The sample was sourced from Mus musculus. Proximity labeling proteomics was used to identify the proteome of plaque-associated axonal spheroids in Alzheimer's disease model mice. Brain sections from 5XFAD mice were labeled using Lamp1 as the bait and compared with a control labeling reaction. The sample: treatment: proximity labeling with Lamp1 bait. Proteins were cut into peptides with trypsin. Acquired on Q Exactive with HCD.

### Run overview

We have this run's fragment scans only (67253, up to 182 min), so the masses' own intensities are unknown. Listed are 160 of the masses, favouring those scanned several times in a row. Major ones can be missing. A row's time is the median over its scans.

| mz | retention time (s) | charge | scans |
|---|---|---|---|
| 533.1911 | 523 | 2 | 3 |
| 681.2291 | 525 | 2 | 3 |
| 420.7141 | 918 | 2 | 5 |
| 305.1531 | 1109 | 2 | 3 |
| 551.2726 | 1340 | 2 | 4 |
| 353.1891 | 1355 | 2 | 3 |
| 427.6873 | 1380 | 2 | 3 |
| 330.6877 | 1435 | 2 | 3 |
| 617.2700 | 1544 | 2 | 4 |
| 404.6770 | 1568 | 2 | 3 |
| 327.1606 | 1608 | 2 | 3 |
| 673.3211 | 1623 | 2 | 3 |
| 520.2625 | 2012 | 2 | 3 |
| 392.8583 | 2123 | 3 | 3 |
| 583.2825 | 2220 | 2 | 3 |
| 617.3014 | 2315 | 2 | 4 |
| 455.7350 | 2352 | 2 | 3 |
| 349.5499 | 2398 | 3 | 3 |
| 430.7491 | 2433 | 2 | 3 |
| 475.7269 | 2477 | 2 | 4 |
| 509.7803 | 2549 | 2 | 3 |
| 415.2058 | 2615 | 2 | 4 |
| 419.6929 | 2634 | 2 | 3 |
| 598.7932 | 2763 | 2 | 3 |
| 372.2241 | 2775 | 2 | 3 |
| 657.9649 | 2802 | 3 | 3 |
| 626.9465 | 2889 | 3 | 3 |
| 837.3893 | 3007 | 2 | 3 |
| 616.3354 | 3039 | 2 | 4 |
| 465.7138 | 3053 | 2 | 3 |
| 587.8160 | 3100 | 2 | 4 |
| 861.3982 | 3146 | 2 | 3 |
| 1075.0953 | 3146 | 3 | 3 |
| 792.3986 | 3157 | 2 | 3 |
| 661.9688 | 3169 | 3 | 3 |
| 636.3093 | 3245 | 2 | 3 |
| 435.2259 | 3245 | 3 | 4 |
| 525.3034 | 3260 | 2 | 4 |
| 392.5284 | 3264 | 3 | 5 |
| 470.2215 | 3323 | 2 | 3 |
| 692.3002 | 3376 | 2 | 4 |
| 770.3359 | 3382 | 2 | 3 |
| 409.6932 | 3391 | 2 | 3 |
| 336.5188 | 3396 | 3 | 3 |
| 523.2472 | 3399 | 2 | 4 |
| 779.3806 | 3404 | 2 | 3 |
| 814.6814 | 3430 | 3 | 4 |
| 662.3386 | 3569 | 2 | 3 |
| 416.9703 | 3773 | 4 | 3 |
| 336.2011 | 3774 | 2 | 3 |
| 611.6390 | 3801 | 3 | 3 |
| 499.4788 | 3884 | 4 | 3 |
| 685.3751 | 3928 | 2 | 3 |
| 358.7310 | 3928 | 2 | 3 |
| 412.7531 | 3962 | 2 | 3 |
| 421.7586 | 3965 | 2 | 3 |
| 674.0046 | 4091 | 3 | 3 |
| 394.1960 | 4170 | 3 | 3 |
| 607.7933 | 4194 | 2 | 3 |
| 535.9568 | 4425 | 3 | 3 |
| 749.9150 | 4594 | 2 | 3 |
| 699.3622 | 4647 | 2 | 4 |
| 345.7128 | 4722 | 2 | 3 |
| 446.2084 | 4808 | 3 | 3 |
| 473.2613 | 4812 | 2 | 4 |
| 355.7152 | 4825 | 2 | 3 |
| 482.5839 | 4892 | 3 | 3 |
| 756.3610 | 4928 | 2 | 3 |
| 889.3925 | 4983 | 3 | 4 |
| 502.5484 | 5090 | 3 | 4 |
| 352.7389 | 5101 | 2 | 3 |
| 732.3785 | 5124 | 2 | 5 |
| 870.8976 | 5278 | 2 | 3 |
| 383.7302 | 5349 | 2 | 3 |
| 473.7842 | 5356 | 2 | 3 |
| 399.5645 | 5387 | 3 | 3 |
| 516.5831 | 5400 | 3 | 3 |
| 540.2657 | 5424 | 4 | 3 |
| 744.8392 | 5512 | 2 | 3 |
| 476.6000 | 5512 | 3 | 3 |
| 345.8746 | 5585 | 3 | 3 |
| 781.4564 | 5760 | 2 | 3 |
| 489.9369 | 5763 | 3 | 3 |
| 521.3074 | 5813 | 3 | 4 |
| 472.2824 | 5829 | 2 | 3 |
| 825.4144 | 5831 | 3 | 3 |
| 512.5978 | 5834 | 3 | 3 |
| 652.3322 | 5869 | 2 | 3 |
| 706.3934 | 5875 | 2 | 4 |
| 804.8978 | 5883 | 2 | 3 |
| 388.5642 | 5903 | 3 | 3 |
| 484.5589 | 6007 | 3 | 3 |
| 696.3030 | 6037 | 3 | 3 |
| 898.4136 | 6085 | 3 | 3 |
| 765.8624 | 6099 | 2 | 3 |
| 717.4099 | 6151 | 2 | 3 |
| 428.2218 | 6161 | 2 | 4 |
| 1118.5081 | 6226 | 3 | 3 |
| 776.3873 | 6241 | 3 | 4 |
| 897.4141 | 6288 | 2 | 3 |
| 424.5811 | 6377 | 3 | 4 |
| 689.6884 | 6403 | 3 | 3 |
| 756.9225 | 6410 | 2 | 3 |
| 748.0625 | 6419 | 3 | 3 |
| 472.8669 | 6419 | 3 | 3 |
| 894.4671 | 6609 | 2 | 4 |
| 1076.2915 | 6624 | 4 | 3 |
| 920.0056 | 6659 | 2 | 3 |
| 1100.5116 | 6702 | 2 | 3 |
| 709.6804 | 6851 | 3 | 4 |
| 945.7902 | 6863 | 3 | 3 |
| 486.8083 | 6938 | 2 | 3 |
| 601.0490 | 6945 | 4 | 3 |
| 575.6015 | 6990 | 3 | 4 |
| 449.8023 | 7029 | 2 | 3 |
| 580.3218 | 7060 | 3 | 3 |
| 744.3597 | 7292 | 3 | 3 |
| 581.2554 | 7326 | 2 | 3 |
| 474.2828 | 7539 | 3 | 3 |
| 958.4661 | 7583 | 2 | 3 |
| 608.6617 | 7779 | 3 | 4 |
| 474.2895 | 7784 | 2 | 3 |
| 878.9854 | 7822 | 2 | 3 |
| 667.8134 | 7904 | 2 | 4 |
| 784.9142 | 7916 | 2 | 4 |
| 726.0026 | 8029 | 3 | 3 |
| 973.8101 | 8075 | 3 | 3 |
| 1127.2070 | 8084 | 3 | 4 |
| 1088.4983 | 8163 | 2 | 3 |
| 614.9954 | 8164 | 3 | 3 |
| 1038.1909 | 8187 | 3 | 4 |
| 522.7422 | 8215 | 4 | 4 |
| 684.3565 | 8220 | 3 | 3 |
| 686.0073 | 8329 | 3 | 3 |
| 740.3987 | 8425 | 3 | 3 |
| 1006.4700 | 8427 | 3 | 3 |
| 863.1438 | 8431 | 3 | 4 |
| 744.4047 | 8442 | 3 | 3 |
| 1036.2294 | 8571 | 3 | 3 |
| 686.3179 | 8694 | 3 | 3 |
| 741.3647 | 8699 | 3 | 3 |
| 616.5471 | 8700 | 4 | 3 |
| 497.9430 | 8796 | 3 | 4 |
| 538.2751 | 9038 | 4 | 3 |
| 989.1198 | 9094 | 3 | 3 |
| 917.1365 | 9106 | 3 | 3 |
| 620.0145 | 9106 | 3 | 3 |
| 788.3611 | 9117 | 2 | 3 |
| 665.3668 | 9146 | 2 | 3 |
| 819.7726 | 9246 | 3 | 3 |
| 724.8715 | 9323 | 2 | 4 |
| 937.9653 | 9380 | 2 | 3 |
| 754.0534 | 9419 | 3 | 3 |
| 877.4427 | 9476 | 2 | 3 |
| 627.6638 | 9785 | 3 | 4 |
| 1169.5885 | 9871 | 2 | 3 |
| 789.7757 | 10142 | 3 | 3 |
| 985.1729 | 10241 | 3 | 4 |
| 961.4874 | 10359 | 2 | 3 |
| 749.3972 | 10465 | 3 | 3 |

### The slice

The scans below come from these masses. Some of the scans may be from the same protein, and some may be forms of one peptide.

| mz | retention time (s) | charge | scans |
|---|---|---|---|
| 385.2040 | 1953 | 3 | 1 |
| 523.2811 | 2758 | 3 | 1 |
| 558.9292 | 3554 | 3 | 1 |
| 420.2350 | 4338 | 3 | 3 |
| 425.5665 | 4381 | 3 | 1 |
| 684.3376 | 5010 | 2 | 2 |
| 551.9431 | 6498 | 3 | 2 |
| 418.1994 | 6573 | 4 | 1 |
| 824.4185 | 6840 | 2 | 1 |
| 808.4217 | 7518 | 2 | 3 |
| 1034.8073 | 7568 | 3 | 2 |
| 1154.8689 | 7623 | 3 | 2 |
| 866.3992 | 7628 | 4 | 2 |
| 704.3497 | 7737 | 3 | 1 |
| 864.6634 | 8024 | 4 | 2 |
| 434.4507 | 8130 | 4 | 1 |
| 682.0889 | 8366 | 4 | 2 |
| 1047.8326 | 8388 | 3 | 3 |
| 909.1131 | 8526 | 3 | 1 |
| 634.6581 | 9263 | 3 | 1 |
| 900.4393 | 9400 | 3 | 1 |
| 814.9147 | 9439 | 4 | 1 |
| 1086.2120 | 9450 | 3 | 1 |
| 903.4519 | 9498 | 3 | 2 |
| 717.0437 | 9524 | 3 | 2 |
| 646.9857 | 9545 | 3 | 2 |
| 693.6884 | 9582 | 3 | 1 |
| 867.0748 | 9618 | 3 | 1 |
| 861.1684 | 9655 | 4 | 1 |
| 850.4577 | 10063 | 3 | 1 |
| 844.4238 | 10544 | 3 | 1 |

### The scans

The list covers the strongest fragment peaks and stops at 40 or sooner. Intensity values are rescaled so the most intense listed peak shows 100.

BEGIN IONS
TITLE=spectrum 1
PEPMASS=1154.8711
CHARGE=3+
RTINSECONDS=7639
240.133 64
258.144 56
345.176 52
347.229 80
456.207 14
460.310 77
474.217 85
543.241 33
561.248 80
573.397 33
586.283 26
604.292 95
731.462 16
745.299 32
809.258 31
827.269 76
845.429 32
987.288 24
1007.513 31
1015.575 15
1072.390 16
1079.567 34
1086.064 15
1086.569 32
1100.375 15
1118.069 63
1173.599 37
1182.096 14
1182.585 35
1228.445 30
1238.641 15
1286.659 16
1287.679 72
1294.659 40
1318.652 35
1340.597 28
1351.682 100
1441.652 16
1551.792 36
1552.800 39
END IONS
First choice: KESESC[+47.9847]DC[+57.0215]LQGFQLTHSLGGGTGSGM[+15.9949]GTLLISK
How sure: strong
Source protein: Tubulin beta-2A chain (Tubb2a, Q7TMM9) (or a close relative)
Peak identities:
b2-H2O+	240.13
b2+	258.14
b3+	345.18
y3+	347.23
b4-H2O+	456.21
y4+	460.31
b4+	474.22
b5-H2O+	543.24
b5+	561.25
y5+	573.40
y7+	731.46
b7-H2O+	809.26
b7+	827.27
b8+	987.29
y21-NH3++	1007.51
y11-CH4SO+	1015.58
a9+	1072.39
y11+	1079.57
y23-CH4SO++	1086.06
y23-CH4SO++ M+1	1086.57
b9+	1100.38
y23++	1118.07
y24-NH3++	1173.60
y24++	1182.10
b10+	1228.45
y25++	1238.64
y26-CH4SO++	1286.66
y15-CH4SO+	1287.68
y14+	1294.66
y26++	1318.65
y15+	1351.68
y17+	1551.79
y17+ M+1	1552.80

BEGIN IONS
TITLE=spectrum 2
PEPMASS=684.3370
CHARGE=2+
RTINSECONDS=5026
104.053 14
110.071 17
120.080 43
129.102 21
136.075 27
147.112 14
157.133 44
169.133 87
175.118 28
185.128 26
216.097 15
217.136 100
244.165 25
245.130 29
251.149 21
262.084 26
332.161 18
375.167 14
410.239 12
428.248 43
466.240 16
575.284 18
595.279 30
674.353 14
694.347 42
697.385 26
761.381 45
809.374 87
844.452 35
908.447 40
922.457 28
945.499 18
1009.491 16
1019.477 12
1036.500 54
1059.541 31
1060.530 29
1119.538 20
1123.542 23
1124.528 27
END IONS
First choice: IMNTFSVM[+15.9949]PSPK
How sure: moderate
Source protein: Tubulin beta-2A chain (Tubb2a, Q7TMM9) (or a close relative), if the peptide is right
Peak identities:
M immonium	104.05
F immonium	120.08
y1-H2O+	129.10
y1+	147.11
a2+	217.14
y2+	244.17
b2+	245.13
y4-H2O+	410.24
y4+	428.25
y5+	575.28
y6+	674.35
y7-CH4SO+	697.39
y7+	761.38
y8-CH4SO+	844.45
y8+	908.45
y9-CH4SO+	945.50
y9+	1009.49
b9-H2O+	1019.48
y10-CH4SO+	1059.54
y10+	1123.54

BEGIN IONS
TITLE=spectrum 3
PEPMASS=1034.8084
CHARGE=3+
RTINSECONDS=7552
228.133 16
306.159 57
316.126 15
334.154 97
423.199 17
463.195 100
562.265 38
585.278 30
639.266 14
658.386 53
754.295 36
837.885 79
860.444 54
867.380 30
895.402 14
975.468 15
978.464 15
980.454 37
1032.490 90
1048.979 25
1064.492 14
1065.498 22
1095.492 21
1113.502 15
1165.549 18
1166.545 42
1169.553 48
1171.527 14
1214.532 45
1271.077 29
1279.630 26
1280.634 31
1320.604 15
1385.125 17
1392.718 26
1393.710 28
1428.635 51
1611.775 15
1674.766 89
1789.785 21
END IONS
First choice: FWEVISDEHGIDPTGSYHGDSDLQLER
How sure: very strong
Source protein: Tubulin beta-2A chain (Tubb2a, Q7TMM9) (or a close relative)
Peak identities:
a2+	306.16
int(WE)	316.13
b2+	334.15
int(HGID)	423.20
b3+	463.20
b4+	562.27
y10++	585.28
y5+	658.39
y15++	837.89
y7+	860.44
y16++	895.40
y8+	975.47
y18++	980.45
y9+	1032.49
y19++	1048.98
y20++	1113.50
y10+	1169.55
y22++	1214.53
y23++	1271.08
y24++	1320.60
y25++	1385.13
b12+	1428.64
y15+	1674.77
y16+	1789.79

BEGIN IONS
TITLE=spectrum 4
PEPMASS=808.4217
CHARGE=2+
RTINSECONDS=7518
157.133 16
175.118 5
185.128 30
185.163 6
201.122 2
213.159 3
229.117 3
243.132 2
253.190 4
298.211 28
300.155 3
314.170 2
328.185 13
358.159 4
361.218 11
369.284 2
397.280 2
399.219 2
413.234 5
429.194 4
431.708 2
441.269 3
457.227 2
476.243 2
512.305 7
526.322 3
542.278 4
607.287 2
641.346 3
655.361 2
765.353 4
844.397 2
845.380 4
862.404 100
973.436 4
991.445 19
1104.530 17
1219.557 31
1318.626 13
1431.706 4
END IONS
First choice: AILVDLEPGTMDSVR
How sure: very strong
Source protein: Tubulin beta-2A chain (Tubb2a, Q7TMM9) (or a close relative)
Peak identities:
a2+	157.13
y1+	175.12
b2+	185.13
int(LV-CO)	185.16
int(DL-CO)	201.12
int(LV)	213.16
int(DL)	229.12
int(LE)	243.13
b3+	298.21
int(LVD)	328.19
int(DLE)	358.16
y3+	361.22
a4+	369.28
b4+	397.28
y8++	431.71
int(ILVD)	441.27
int(VDLE)	457.23
y4+	476.24
b5+	512.31
y5+	607.29
y7+	765.35
y8-H2O+	844.40
y8-NH3+	845.38
y8+	862.40
y9-H2O+	973.44
y9+	991.45
y10+	1104.53
y11+	1219.56
y12+	1318.63
y13+	1431.71

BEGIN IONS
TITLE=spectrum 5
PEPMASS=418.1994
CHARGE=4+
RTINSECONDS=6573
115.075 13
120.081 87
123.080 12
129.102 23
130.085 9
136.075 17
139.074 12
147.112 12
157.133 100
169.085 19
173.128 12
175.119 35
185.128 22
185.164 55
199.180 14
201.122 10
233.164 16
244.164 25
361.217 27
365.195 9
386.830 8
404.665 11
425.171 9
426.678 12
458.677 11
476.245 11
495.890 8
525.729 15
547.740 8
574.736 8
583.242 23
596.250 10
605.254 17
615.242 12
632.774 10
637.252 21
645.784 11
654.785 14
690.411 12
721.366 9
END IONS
First choice: AILVDLEPGTM[+15.9949]DSVR with a calcium ion in place of two protons (+37.947 Da) (unlocalised)
How sure: very weak
Runners-up: AILVDLEP[+15.9949]GTMDSVR and a calcium ion in place of two protons (+37.947 Da), position not fixed by the fragments - very weak
Localization is not certain.
Source protein: Tubulin beta-2A chain (Tubb2a, Q7TMM9) (or a close relative), if the peptide is right
Peak identities, assuming the first:
a2+	157.13
y1+	175.12
b2+	185.13
y3+	361.22
y4+	476.25
y11-CH4SO++	605.25
y11++	637.25

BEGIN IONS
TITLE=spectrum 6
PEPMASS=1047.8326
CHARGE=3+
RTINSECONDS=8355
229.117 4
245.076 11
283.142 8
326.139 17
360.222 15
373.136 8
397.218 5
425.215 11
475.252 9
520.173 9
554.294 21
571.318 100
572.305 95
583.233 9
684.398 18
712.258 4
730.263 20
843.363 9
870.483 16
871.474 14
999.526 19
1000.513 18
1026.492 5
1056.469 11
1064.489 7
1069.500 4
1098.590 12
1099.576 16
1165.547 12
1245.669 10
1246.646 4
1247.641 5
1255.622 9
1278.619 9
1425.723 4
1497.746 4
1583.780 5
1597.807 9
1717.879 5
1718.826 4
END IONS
First choice: EVDEQM[+15.9949]LNVQNKNSSYFVEWIPN[+0.9840]NVK
How sure: moderate
Source protein: Tubulin beta-2A chain (Tubb2a, Q7TMM9) (or a close relative), if the peptide is right
Peak identities:
b2+	229.12
int(DE)	245.08
b3-H2O+	326.14
y3+	360.22
int(DEQ)	373.14
y4+	475.25
int(DEQM[+15.9949])	520.17
y5+	572.31
b5-H2O+	583.23
b6-H2O+	730.26
b7-H2O+	843.36
y7+	871.47
y8+	1000.51
b9-H2O+	1056.47
y9+	1099.58
y10+	1246.65
y10+ M+1	1247.64
y13+	1583.78

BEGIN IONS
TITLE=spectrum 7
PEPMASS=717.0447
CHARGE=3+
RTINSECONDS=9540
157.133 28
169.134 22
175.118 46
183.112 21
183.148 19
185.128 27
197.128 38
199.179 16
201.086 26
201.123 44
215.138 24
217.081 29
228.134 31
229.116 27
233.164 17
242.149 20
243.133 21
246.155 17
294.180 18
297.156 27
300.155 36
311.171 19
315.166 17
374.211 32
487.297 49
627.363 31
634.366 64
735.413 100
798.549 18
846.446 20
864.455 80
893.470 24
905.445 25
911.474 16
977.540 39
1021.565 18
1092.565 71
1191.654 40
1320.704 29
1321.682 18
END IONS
First choice: INSVSSGLAEVDLETFLQAR
How sure: very strong
Source protein: Citramalyl-CoA lyase, mitochondrial (Clybl, Q8R4N0)
Peak identities:
int(LA-CO)	157.13
y1+	175.12
int(LA)	185.13
int(AE)	201.09
int(EV-CO)	201.12
int(LE-CO)	215.14
b2+	228.13
int(EV)	229.12
int(LQ)	242.15
int(LE)	243.13
y2+	246.16
b3-H2O+	297.16
int(AEV)	300.16
b3+	315.17
y3+	374.21
y4+	487.30
y5+	634.37
y6+	735.41
y7-H2O+	846.45
y7+	864.46
y8+	977.54
y9+	1092.57

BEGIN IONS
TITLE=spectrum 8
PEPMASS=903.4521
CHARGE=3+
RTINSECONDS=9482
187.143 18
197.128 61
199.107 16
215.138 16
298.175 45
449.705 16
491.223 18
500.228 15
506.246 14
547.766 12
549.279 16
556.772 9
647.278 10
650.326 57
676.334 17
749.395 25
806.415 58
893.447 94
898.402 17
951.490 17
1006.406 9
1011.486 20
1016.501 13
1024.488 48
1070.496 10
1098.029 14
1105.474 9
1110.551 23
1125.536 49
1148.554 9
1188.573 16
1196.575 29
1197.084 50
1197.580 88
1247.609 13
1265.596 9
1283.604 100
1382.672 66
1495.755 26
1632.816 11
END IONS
First choice: LTTPTYGDLNHLVSATMSGVTTC[+57.0215]LR
How sure: very strong
Source protein: Tubulin beta-2A chain (Tubb2a, Q7TMM9) (or a close relative)
Peak identities:
a2+	187.14
b2-H2O+	197.13
int(TP)	199.11
b2+	215.14
b3-H2O+	298.18
y4+	549.28
y5+	650.33
y6+	749.40
y7+	806.42
y8+	893.45
y19++	1016.50
y9+	1024.49
y20++	1098.03
y10+	1125.54
y21++	1148.55
y22-NH3++	1188.57
y11+	1196.58
y22++	1197.08
y22++ M+1	1197.58
y23++	1247.61
y12-H2O+	1265.60
y12+	1283.60
y13+	1382.67
y14+	1495.76
y15+	1632.82

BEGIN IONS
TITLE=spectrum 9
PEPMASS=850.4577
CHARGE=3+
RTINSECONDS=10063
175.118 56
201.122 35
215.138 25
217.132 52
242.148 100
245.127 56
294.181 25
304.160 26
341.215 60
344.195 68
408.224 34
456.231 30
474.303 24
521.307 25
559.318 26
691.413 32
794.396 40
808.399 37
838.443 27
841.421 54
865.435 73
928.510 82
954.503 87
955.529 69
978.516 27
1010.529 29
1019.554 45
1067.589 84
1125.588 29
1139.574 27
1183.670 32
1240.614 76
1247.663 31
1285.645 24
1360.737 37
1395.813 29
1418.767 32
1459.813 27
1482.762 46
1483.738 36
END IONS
First choice: KLEQPMNLIPFVETAM[+15.9949]GLLNFK
How sure: strong
Source protein: Citramalyl-CoA lyase, mitochondrial (Clybl, Q8R4N0)
Peak identities:
y2+	294.18
int(PFV)	344.20
y3+	408.22
y4+	521.31
y6+	691.41
y7+	838.44
b7+	841.42
b8+	954.50
y9+	1010.53
b9+	1067.59
y10+	1139.57
y13-CH4SO+	1418.77
y13+	1482.76
Likely co-fragmented peptide: IQVIDISM[+15.9949]ILAEAIR/2 at m/z 850.99, with y1+ 175.12, b2+ 242.15, b3+ 341.22, y5+ 559.32, y9+ 1019.55, y11+ 1247.66, y13+ 1459.81

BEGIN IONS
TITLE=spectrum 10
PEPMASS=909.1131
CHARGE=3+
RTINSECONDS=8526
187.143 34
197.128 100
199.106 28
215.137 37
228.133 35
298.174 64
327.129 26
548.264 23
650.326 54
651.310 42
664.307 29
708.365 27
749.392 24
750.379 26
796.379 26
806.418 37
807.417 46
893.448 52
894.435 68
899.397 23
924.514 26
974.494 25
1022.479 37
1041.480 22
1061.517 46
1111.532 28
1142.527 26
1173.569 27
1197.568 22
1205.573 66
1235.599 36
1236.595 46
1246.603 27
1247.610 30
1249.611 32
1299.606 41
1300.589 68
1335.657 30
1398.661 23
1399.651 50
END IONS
First choice: no peptide assigned

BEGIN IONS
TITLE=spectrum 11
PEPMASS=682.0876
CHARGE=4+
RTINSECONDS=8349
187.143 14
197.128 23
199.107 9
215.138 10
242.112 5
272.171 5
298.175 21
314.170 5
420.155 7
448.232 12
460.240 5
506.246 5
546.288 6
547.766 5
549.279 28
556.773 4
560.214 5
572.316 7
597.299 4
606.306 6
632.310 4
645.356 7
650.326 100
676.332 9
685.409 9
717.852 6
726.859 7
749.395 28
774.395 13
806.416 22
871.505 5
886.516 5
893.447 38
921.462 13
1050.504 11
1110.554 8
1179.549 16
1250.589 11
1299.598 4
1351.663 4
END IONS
First choice: LTTPTYGDLNHLVSATM[+15.9949]SGVTTC[+57.0215]LR selected as M+1
How sure: moderate
Runners-up: LTTPTYGDLN[+0.9840]HLVSATM[+15.9949]SGVTTC[+57.0215]LR - very weak
Either deamidation, or the instrument picked a heavier isotope.
Source protein: Tubulin beta-2A chain (Tubb2a, Q7TMM9) (or a close relative)
Peak identities, assuming the first:
a2+	187.14
b2-H2O+	197.13
int(TP)	199.11
b2+	215.14
b3-H2O+	298.18
y3+	448.23
y4+	549.28
y5-H2O+	632.31
y5+	650.33
y6+	749.40
y7+	806.42
y8+	893.45
y12+	1299.60

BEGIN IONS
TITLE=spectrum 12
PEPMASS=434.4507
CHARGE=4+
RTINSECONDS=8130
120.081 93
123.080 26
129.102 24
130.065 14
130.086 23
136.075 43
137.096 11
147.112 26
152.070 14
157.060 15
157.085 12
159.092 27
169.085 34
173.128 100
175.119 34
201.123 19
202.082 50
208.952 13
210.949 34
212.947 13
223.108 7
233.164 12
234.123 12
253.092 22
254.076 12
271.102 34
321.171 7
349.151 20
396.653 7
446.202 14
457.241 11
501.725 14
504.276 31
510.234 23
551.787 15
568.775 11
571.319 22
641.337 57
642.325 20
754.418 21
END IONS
First choice: NSSYFVEWIPNNVK plus a potassium ion in place of a proton (+37.956 Da), site not determined
How sure: weak
Source protein: Tubulin beta-2A chain (Tubb2a, Q7TMM9) (or a close relative), if the peptide is right
Peak identities:
F immonium	120.08
y1-H2O+	129.10
y1-NH3+	130.09
Y immonium	136.08
y1+	147.11
W immonium	159.09
b2+	202.08
b3-H2O+	271.10
y4-NH3+	457.24
y8-H2O++	510.23
y9++	568.78
y5+	571.32

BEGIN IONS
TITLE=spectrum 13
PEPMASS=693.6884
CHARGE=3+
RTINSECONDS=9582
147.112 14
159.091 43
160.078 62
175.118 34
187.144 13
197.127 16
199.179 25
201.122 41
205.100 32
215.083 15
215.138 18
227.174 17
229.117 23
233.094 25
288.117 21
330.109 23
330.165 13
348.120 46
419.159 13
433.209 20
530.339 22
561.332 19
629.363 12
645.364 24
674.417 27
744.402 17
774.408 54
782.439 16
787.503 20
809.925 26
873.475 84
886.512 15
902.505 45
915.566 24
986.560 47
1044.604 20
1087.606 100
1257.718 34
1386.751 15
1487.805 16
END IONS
First choice: MTDIMTEGITIVEDINKR
How sure: very strong
Source protein: Syntaxin-binding protein 1 (Stxbp1, O08599)
Peak identities:
y1+	175.12
int(IT-CO)	187.14
int(IT-H2O)	197.13
int(DI-CO)	201.12
a2+	205.10
b2-H2O+	215.08
int(IT)	215.14
int(DI)	229.12
b2+	233.09
int(TEG)	288.12
b3-H2O+	330.11
int(TDI)	330.17
b3+	348.12
int(MTEG)	419.16
y4+	530.34
y11++	629.36
y5+	645.36
y13++	744.40
y6+	774.41
y14++	809.93
y7+	873.48
y8+	986.56
y9+	1087.61
y11+	1257.72
y12+	1386.75
y13+	1487.81

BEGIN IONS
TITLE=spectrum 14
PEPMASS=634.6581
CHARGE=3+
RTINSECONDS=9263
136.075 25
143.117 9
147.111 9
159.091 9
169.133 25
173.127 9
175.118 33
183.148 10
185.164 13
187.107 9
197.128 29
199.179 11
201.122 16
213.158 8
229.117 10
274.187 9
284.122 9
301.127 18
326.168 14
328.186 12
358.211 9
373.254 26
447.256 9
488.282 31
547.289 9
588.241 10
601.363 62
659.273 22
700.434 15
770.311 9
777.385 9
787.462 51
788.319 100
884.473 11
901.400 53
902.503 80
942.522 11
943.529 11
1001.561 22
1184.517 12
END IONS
First choice: HYTEGAELVDSVLDVVR
How sure: very strong
Source protein: Tubulin beta-2A chain (Tubb2a, Q7TMM9) (or a close relative)
Peak identities:
Y immonium	136.08
y1+	175.12
int(LV-CO)	185.16
int(SV)	187.11
int(LD-CO)	201.12
int(LV)	213.16
int(LD)	229.12
y2+	274.19
b2+	301.13
int(LVD)	328.19
y3+	373.25
y4+	488.28
b5+	588.24
y5+	601.36
b6+	659.27
y6+	700.43
b7-H2O+	770.31
y7+	787.46
b7+	788.32
y8-H2O+	884.47
b8+	901.40
y8+	902.50
y9+	1001.56
b11-H2O+	1184.52

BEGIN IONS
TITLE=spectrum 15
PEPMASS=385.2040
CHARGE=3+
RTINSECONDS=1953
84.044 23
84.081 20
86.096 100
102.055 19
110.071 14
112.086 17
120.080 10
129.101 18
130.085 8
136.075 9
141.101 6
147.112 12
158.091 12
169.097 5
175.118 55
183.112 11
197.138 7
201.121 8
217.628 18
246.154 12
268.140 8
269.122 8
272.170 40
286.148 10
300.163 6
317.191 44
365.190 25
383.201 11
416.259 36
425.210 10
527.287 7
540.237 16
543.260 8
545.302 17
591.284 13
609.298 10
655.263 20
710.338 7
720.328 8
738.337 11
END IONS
First choice: ERPPEEVAAR
How sure: strong
Source protein: MICOS complex subunit Mic60 (Immt, Q8CAQ8)
Peak identities:
E-H2O immonium	84.04
a1+	102.06
R-NH3 immonium	112.09
y1-NH3+	158.09
y1+	175.12
y2+	246.15
b2-H2O+	268.14
b2-NH3+	269.12
b2+	286.15
y3-NH3+	300.16
y3+	317.19
b3-H2O+	365.19
b3+	383.20
y4+	416.26
y5-H2O+	527.29
y5+	545.30
b5-H2O+	591.28
b5+	609.30
a6+	710.34
b6-H2O+	720.33
b6+	738.34

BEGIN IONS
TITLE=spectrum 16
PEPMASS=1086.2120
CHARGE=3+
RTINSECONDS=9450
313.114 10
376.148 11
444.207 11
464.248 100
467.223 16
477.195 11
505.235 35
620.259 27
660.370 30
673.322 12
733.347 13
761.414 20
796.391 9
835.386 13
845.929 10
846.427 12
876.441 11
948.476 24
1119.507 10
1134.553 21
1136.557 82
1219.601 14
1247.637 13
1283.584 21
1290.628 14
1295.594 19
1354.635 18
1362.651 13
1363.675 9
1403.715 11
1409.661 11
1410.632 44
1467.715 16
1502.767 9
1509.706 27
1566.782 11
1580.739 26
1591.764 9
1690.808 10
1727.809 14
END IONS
First choice: VEHTPDGVLWLDTQVVLAM[+15.9949]PYDTPVPGYK
How sure: very strong
Source protein: Glycogen phosphorylase, brain form (Pygb, Q8CI94)
Peak identities:
int(PYD)	376.15
int(DTQV)	444.21
y4+	464.25
b4+	467.22
int(PYDT)	477.20
y6+	660.37
y7+	761.41
b14++	796.39
b8+	835.39
b15++	845.93
b15++ M+1	846.43
y8+	876.44
b9+	948.48
b10+	1134.55
y10+	1136.56
y11-CH4SO+	1219.60
b11+	1247.64
y11+	1283.58
b23-NH3++	1290.63
y12+	1354.64
b12+	1362.65
y13-CH4SO+	1403.72
y13+	1467.72
y14+	1566.78
b14+	1591.76

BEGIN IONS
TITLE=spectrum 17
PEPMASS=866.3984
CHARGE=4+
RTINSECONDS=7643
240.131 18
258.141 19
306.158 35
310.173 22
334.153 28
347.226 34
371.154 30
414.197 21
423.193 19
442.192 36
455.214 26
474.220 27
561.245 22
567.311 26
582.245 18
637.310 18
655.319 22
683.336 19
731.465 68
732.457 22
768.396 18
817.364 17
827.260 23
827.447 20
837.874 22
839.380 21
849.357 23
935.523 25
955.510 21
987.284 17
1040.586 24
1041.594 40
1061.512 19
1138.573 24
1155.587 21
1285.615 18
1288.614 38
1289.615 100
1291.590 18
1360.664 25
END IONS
First choice: KESESC[+47.9847]DC[+57.0215]LQGFQLTHSLGGGTGSGM[+15.9949]GTLLISK
How sure: weak
Source protein: Tubulin beta-2A chain (Tubb2a, Q7TMM9) (or a close relative), if the peptide is right
Peak identities:
b2-H2O+	240.13
b2+	258.14
y3+	347.23
b4+	474.22
b5+	561.25
y7+	731.47
b7+	827.26
y9+	935.52
b8+	987.28

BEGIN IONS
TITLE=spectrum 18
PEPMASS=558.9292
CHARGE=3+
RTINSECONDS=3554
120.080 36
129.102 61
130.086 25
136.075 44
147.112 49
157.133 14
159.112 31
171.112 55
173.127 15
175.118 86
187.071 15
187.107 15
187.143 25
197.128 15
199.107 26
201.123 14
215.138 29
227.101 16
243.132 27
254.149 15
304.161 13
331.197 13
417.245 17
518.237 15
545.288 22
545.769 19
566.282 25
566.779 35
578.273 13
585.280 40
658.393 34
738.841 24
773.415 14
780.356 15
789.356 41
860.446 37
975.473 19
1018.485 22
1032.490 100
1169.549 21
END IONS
Compared with scan 3, this peptide measures about 1427.64 Da lighter. Recurring here: scan 3's y5+, y7+, y8+, y9+, y10+ and y10++.
First choice: PTGSYHGDSDLQLER
How sure: very strong
Source protein: Tubulin beta-2A chain (Tubb2a, Q7TMM9) (or a close relative)
Peak identities:
Y immonium	136.08
a2+	171.11
y1+	175.12
b2+	199.11
int(LE-CO)	215.14
int(LE)	243.13
y2+	304.16
y3+	417.25
y10++	585.28
y5+	658.39
y13++	738.84
y6+	773.42
y14-H2O++	780.36
y14++	789.36
y7+	860.45
y8+	975.47
y9+	1032.49
y10+	1169.55

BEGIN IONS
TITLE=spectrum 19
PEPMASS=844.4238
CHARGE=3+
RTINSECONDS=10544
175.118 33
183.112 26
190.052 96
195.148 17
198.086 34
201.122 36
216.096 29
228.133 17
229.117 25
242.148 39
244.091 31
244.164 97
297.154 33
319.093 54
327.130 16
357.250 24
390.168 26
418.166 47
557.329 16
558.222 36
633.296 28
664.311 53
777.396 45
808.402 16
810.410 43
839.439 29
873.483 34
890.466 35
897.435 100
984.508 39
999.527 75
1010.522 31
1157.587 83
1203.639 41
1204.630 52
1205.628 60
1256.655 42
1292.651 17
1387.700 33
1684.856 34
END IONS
First choice: [+42.0106]-M[+15.9949]EVTGISAPTVMVFISSSLNSFR
How sure: very strong
Source protein: Tubulin-folding cofactor B (Tbcb, Q9D1E6)
Peak identities:
y1+	175.12
int(VT-H2O)	183.11
b1+	190.05
int(VT)	201.12
int(LN)	228.13
int(EV)	229.12
b2+	319.09
a3+	390.17
b3+	418.17
b5-H2O+	558.22
y7+	810.41
y8+	897.44
y9+	1010.52
y10+	1157.59
y11+	1256.66
y12+	1387.70
y15+	1684.86

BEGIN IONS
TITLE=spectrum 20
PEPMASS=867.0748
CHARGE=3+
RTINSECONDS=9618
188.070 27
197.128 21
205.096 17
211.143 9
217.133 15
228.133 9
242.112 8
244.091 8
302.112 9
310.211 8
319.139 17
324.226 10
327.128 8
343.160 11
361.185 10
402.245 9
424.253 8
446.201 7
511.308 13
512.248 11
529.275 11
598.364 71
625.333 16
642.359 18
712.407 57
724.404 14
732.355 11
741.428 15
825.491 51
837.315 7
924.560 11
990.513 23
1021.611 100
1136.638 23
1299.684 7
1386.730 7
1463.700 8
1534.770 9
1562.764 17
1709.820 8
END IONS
First choice: SGPFGQIFRPDNFVFGQSGAGNNW
How sure: strong
Source protein: Tubulin beta-2A chain (Tubb2a, Q7TMM9) (or a close relative)
Peak identities:
y1+	205.10
b3+	242.11
y2-NH3+	302.11
y2+	319.14
b5+	446.20
b13++	732.36
b9+	990.51
b13+	1463.70
a14+	1534.77
b14+	1562.76
b15+	1709.82

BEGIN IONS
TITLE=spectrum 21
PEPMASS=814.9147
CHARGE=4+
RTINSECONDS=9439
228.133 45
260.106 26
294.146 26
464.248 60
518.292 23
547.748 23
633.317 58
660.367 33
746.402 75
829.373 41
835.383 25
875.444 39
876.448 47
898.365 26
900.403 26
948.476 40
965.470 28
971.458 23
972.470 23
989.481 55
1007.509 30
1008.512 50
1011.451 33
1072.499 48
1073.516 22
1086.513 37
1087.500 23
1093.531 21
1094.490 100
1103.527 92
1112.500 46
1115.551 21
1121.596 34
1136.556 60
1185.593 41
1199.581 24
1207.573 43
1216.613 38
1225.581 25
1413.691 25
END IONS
Same neutral mass as scan 16, at another charge and at about the same time. Shared peaks include scan 16's b8+, b9+, y4+, y6+, y8+ and y10+.
First choice: VEHTPDGVLWLDTQVVLAM[+15.9949]PYDTPVPGYK
How sure: weak
Source protein: Glycogen phosphorylase, brain form (Pygb, Q8CI94), if the peptide is right
Peak identities:
y4+	464.25
y6+	660.37
b8+	835.38
y8+	876.45
b9+	948.48
y10+	1136.56

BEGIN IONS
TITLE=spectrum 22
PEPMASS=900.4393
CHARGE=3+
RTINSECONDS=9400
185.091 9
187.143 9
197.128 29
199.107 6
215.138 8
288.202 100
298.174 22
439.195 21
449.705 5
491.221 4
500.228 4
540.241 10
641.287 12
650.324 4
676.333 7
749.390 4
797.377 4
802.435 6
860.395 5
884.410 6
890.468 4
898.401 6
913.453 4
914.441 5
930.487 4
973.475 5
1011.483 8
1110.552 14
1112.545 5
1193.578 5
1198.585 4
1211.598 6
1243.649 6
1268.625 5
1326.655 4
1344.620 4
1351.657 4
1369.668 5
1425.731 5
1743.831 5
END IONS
First choice: LTTPTYGDLNHLVSATMSGVTTC[+47.9847]LR
How sure: weak
Source protein: Tubulin beta-2A chain (Tubb2a, Q7TMM9) (or a close relative), if the peptide is right
Peak identities:
a2+	187.14
b2-H2O+	197.13
int(TP)	199.11
b2+	215.14
y2+	288.20
b3-H2O+	298.17
y3+	439.20
y4+	540.24
y5+	641.29
y7+	797.38
y8+	884.41
b12+	1326.66
b13+	1425.73

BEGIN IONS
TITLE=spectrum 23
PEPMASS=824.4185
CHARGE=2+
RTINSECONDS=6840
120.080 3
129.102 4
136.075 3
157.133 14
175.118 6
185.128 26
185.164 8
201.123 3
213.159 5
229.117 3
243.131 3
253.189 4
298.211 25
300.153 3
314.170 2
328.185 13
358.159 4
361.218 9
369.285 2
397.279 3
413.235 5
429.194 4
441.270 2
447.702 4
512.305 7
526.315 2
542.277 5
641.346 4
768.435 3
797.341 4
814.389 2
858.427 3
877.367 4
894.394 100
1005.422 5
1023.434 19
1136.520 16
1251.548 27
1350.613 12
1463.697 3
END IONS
Against scan 4, this peptide measures about 31.99 Da heavier. The peaks in common include that scan's b2+, b3+, b4+, b5+, y1+ and y3+. Moved by the same mass, divided by the ion's charge: that scan's y7+ to 797.34, y8+ to 894.39, y8++ to 447.70, y9+ to 1023.43, y10+ to 1136.52.
First choice: AILVDLEPGTM[+31.9898]DSVR
How sure: strong
Source protein: Tubulin beta-2A chain (Tubb2a, Q7TMM9) (or a close relative)
Peak identities:
a2+	157.13
y1+	175.12
b2+	185.13
int(LV-CO)	185.16
int(DL-CO)	201.12
int(LV)	213.16
int(DL)	229.12
int(LE)	243.13
b3+	298.21
int(LVD)	328.19
int(DLE)	358.16
y3+	361.22
a4+	369.29
b4+	397.28
int(ILVD)	441.27
y8++	447.70
b5+	512.31
y7+	797.34
y8-NH3+	877.37
y8+	894.39
y9-H2O+	1005.42
y9+	1023.43
y10+	1136.52
y11+	1251.55
y12+	1350.61
y13+	1463.70

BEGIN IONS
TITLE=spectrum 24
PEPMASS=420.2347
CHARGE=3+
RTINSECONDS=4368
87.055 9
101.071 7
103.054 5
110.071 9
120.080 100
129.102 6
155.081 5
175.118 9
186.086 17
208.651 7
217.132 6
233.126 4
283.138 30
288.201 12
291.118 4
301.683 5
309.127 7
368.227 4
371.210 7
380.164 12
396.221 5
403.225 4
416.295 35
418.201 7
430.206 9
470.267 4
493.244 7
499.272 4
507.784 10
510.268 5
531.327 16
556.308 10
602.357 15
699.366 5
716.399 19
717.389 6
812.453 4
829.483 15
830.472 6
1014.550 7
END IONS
First choice: FPGQLNADLRK
How sure: very strong
Source protein: Tubulin beta-2A chain (Tubb2a, Q7TMM9) (or a close relative)
Peak identities:
N immonium	87.06
Q immonium	101.07
F immonium	120.08
y1-H2O+	129.10
int(PG)	155.08
int(GQ)	186.09
y3++	208.65
a2+	217.13
int(PGQ)	283.14
y5++	301.68
y10+++	371.21
int(PGQL)	396.22
y3+	416.30
b4+	430.21
y8-H2O++	470.27
y9-NH3++	499.27
y9++	507.78
y10++	556.31
y5+	602.36
y6-NH3+	699.37
y6+	716.40
y7-NH3+	812.45
y7+	829.48

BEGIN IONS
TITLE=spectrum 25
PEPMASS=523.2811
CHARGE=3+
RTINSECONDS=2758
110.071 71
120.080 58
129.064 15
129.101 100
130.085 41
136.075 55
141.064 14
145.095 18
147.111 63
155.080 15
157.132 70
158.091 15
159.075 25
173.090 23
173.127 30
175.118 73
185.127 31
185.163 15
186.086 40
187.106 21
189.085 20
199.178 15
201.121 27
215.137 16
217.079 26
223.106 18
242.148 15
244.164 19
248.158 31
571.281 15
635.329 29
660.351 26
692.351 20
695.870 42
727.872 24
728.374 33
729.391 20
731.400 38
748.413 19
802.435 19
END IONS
First choice: IAEM[+15.9949]GRPILGEHTK
How sure: strong
Source protein: Sodium/calcium exchanger 1 (Slc8a1, P70414)
Peak identities:
H immonium	110.07
y1-H2O+	129.10
y1-NH3+	130.09
y1+	147.11
a2+	157.13
b2+	185.13
y2+	248.16
y5+	571.28
y12-CH4SO++	660.35
y12++	692.35
y13-CH4SO++	695.87
y13++	727.87
y13++ M+1	728.37

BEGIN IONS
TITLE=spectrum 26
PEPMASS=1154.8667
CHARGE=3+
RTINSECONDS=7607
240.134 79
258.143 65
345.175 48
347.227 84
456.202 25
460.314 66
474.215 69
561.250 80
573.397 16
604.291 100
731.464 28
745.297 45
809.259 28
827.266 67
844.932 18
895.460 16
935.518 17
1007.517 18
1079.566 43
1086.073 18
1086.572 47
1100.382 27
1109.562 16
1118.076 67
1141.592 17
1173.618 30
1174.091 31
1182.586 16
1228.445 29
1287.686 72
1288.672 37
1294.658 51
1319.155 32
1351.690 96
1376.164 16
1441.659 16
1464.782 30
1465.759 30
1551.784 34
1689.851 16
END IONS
The same precursor as scan 1. Shared peaks include that scan's y4+, y5+, y7+, y11+, y14+, y15+, y17+ and y23++.
First choice: KESESC[+47.9847]DC[+57.0215]LQGFQLTHSLGGGTGSGM[+15.9949]GTLLISK
How sure: strong
Source protein: Tubulin beta-2A chain (Tubb2a, Q7TMM9) (or a close relative)
Peak identities:
b2-H2O+	240.13
b2+	258.14
b3+	345.18
y3+	347.23
b4-H2O+	456.20
y4+	460.31
b4+	474.22
b5+	561.25
y5+	573.40
y7+	731.46
b7-H2O+	809.26
b7+	827.27
y18++	844.93
y19++	895.46
y9+	935.52
y21-NH3++	1007.52
y11+	1079.57
y23-CH4SO++	1086.07
b9+	1100.38
y23-NH3++	1109.56
y23++	1118.08
b10+	1228.45
y15-CH4SO+	1287.69
y14+	1294.66
y15+	1351.69
y27++	1376.16
y16+	1464.78
y17+	1551.78

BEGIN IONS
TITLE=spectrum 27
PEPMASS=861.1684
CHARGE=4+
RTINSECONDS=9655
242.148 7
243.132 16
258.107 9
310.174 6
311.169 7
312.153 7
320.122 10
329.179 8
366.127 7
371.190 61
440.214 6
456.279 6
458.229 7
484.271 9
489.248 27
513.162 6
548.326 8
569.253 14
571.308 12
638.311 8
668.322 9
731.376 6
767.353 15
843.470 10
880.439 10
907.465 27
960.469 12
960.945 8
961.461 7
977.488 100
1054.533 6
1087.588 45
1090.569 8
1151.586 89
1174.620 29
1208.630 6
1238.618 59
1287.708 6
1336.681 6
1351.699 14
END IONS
First choice: GFDPSSPVLHELTFQAM[+15.9949]SYDLLPIENDVYK
How sure: weak
Source protein: Syntaxin-binding protein 1 (Stxbp1, O08599), if the peptide is right
Peak identities:
y2+	310.17
b3+	320.12
int(SYD)	366.13
y8++	489.25
int(M[+15.9949]SYD)	513.16
int(PIEND)	569.25
y5+	638.31
int(PIENDV)	668.32
y6+	767.35
y7+	880.44
y8-NH3+	960.47
y8+	977.49
y9+	1090.57
Likely co-fragmented peptide: LEQISPFPFDLIM[+15.9949]R/2 at m/z 861.45, with b2+ 243.13, b3+ 371.19, b4+ 484.27, b5+ 571.31, y7+ 907.47, y8+ 1054.53, y9+ 1151.59, y10+ 1238.62, y11+ 1351.70

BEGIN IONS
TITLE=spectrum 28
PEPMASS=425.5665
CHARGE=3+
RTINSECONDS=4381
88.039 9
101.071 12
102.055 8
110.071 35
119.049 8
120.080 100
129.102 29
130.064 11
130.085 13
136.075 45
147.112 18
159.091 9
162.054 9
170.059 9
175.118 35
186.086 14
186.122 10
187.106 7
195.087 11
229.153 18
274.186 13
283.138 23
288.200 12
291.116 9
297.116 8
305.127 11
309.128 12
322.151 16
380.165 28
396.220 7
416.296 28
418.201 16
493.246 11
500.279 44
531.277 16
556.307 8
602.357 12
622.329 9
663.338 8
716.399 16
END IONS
First choice: FP[+15.9949]GQLNADLRK
How sure: very weak
Source protein: Tubulin beta-2A chain (Tubb2a, Q7TMM9) (or a close relative), if the peptide is right
Peak identities:
D immonium	88.04
Q immonium	101.07
F immonium	120.08
y1-H2O+	129.10
y1-NH3+	130.09
y1+	147.11
y3+	416.30
y5+	602.36
y6+	716.40

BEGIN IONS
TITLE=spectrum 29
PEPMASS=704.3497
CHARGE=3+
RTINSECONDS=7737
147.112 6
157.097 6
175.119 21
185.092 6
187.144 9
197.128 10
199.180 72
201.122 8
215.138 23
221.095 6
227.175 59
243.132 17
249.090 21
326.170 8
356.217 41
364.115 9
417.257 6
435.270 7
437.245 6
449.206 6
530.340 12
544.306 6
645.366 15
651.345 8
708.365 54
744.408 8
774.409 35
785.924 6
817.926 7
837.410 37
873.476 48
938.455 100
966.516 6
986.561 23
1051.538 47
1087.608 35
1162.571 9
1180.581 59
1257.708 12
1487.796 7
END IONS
Against scan 13, the neutral mass is about 31.98 Da heavier. Recurring here: scan 13's y5+, y6+, y7+, y8+, y9+, y11+, y13+ and y13++.
First choice: M[+15.9949]TDIM[+15.9949]TEGITIVEDINKR
How sure: very strong
Source protein: Syntaxin-binding protein 1 (Stxbp1, O08599)
Peak identities:
y1+	175.12
b2-CH4SO+	185.09
a2+	221.10
b2+	249.09
b3+	364.12
y3+	417.26
y7++	437.25
y4+	530.34
y9++	544.31
y5+	645.37
y13++	744.41
y6+	774.41
y14-CH4SO++	785.92
y14++	817.93
y7+	873.48
y8+	986.56
y9+	1087.61
y11+	1257.71
y13+	1487.80

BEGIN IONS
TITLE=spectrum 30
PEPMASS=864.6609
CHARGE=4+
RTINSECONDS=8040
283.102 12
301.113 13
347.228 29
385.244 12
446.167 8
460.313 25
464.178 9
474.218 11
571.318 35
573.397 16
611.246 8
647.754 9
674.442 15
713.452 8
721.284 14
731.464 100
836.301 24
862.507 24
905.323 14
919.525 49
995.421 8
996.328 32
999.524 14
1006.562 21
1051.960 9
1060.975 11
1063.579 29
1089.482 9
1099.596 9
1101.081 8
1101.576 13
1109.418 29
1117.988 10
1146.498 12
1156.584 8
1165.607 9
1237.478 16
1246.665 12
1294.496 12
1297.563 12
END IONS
Relative to scan 26, this peptide measures about 6.96 Da lighter. Recurring here: that scan's b4+, y3+, y4+, y5+ and y7+.
First choice: KESESC[+57.0215]DC[+57.0215]LQGFQLTHSLGGGTGSGMGTLLISK
How sure: very strong
Source protein: Tubulin beta-2A chain (Tubb2a, Q7TMM9) (or a close relative)
Peak identities:
y3+	347.23
int(GTLL)	385.24
y4+	460.31
b4+	474.22
y5+	573.40
b11++	647.75
y6+	674.44
y7-H2O+	713.45
b6+	721.28
y7+	731.46
b7+	836.30
y8+	862.51
y9+	919.53
b17-H2O++	995.42
b8+	996.33
y21-NH3++	999.52
y10+	1006.56
b18-H2O++	1051.96
b18++	1060.98
y11+	1063.58
b19++	1089.48
y23-H2O++	1101.08
y23-NH3++	1101.58
b9+	1109.42
b20++	1117.99
b21++	1146.50
y24-NH3++	1165.61
b10+	1237.48
b11+	1294.50
b25++	1297.56

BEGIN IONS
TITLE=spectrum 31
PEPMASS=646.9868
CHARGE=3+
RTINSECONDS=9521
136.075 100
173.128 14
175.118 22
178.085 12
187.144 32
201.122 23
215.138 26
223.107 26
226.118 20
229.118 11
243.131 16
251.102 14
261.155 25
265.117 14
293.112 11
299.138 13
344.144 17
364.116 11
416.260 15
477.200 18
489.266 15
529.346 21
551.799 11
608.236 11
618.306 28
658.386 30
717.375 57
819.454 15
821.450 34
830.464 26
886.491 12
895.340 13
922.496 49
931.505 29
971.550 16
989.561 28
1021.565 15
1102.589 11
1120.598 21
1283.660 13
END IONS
First choice: M[+15.9949]TDIMTEGITIVEDINK
How sure: very strong
Source protein: Syntaxin-binding protein 1 (Stxbp1, O08599)
Peak identities:
y2+	261.16
int(VED)	344.14
b3+	364.12
b4+	477.20
y4+	489.27
b5+	608.24
y5+	618.31
y6+	717.38
y7+	830.46
y8+	931.51
Likely co-fragmented peptide: SSPQFGVTLVTYELLQR/3 at m/z 646.68, with y1+ 175.12, y3+ 416.26, y4+ 529.35, y5+ 658.39, y6+ 821.45, y7+ 922.50, y8+ 1021.57

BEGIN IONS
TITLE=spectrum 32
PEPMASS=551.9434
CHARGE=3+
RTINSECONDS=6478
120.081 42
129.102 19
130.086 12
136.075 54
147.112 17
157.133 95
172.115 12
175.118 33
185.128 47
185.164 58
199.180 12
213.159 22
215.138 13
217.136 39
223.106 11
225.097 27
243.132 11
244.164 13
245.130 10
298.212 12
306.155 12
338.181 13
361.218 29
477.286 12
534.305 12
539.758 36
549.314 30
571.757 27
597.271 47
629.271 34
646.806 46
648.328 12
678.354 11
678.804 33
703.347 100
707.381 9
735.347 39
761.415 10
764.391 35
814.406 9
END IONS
First choice: AILVDLEP[+15.9949]GTMDSVR with a sodium ion in place of a proton (+21.982 Da) (unlocalised)
How sure: very weak
Runners-up: AILVDLEPGTM[+15.9949]DSVR with a sodium ion in place of a proton (+21.982 Da) (unlocalised) - very weak
Localization is not certain.
Source protein: Tubulin beta-2A chain (Tubb2a, Q7TMM9) (or a close relative), if the peptide is right
Peak identities, assuming the first:
a2+	157.13
y1+	175.12
b2+	185.13
b3+	298.21
y3+	361.22
y10++	571.76
y5+	629.27
y12++	678.80
y13++	735.35

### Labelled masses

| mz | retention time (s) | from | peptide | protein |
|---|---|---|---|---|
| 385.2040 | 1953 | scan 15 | ERPPEEVAAR | Immt |
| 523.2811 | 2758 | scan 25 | IAEM[+15.9949]GRPILGEHTK | Slc8a1 |
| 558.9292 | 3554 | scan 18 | PTGSYHGDSDLQLER | Tubb2a (or a close relative) |
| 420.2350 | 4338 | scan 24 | FPGQLNADLRK | Tubb2a (or a close relative) |
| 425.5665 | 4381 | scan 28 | FP[+15.9949]GQLNADLRK (only a guess) | Tubb2a (or a close relative), if the peptide is right |
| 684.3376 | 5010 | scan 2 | IMNTFSVM[+15.9949]PSPK (uncertain) | Tubb2a (or a close relative), if the peptide is right |
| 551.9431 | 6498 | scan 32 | AILVDLEP[+15.9949]GTMDSVR + a sodium ion in place of a proton (+21.982 Da) (site open) (only a guess) | Tubb2a (or a close relative), if the peptide is right |
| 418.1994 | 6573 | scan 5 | AILVDLEPGTM[+15.9949]DSVR, carrying a calcium ion in place of two protons (+37.947 Da) at an undetermined site (only a guess) | Tubb2a (or a close relative), if the peptide is right |
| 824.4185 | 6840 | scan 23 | AILVDLEPGTM[+31.9898]DSVR | Tubb2a (or a close relative) |
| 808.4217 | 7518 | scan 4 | AILVDLEPGTMDSVR | Tubb2a (or a close relative) |
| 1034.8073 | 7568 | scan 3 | FWEVISDEHGIDPTGSYHGDSDLQLER | Tubb2a (or a close relative) |
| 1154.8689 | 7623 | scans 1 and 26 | KESESC[+47.9847]DC[+57.0215]LQGFQLTHSLGGGTGSGM[+15.9949]GTLLISK | Tubb2a (or a close relative) |
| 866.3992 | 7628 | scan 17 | KESESC[+47.9847]DC[+57.0215]LQGFQLTHSLGGGTGSGM[+15.9949]GTLLISK (only a guess) | Tubb2a (or a close relative), if the peptide is right |
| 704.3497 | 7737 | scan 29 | M[+15.9949]TDIM[+15.9949]TEGITIVEDINKR | Stxbp1 |
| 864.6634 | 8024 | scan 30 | KESESC[+57.0215]DC[+57.0215]LQGFQLTHSLGGGTGSGMGTLLISK | Tubb2a (or a close relative) |
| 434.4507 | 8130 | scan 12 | NSSYFVEWIPNNVK and a potassium ion in place of a proton (+37.956 Da), position not fixed by the fragments (only a guess) | Tubb2a (or a close relative), if the peptide is right |
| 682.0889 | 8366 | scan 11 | LTTPTYGDLNHLVSATM[+15.9949]SGVTTC[+57.0215]LR selected as M+1 (uncertain) | Tubb2a (or a close relative) |
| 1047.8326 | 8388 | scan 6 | EVDEQM[+15.9949]LNVQNKNSSYFVEWIPN[+0.9840]NVK (uncertain) | Tubb2a (or a close relative), if the peptide is right |
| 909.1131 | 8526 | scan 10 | unknown | - |
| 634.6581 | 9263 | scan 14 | HYTEGAELVDSVLDVVR | Tubb2a (or a close relative) |
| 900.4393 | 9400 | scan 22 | LTTPTYGDLNHLVSATMSGVTTC[+47.9847]LR (only a guess) | Tubb2a (or a close relative), if the peptide is right |
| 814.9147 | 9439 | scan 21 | VEHTPDGVLWLDTQVVLAM[+15.9949]PYDTPVPGYK (uncertain) | Pygb, if the peptide is right |
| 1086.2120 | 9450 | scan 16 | VEHTPDGVLWLDTQVVLAM[+15.9949]PYDTPVPGYK | Pygb |
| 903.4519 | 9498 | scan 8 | LTTPTYGDLNHLVSATMSGVTTC[+57.0215]LR | Tubb2a (or a close relative) |
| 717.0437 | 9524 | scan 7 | INSVSSGLAEVDLETFLQAR | Clybl |
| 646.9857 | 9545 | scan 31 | M[+15.9949]TDIMTEGITIVEDINK | Stxbp1 |
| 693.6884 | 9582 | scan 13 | MTDIMTEGITIVEDINKR | Stxbp1 |
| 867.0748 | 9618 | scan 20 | SGPFGQIFRPDNFVFGQSGAGNNW | Tubb2a (or a close relative) |
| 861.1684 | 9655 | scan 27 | GFDPSSPVLHELTFQAM[+15.9949]SYDLLPIENDVYK (uncertain) | Stxbp1, if the peptide is right |
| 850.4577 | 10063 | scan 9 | KLEQPMNLIPFVETAM[+15.9949]GLLNFK | Clybl |
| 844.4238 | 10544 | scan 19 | [+42.0106]-M[+15.9949]EVTGISAPTVMVFISSSLNSFR | Tbcb |

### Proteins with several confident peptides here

- Scans 1, 3, 4, 8, 11, 14, 18, 20, 23, 24, 26 and 30: 8 peptides of Tubulin beta-2A chain (Tubb2a, Q7TMM9). These scans cover residues 20-46, 63-101, 105-154 and 217-252 of its 445 residues. Each could also come from a close relative. Scans 2, 5, 6, 12, 17, 22, 28 and 32 may belong here too.
- Scans 7 and 9: 2 peptides of Citramalyl-CoA lyase, mitochondrial (Clybl, Q8R4N0). These scans cover residues 106-125 and 157-178 of its 338 residues.
- Scans 13, 29 and 31: 2 peptides of Syntaxin-binding protein 1 (Stxbp1, O08599). These scans cover residues 47-64 of its 594 residues. Scan 27 may belong here too.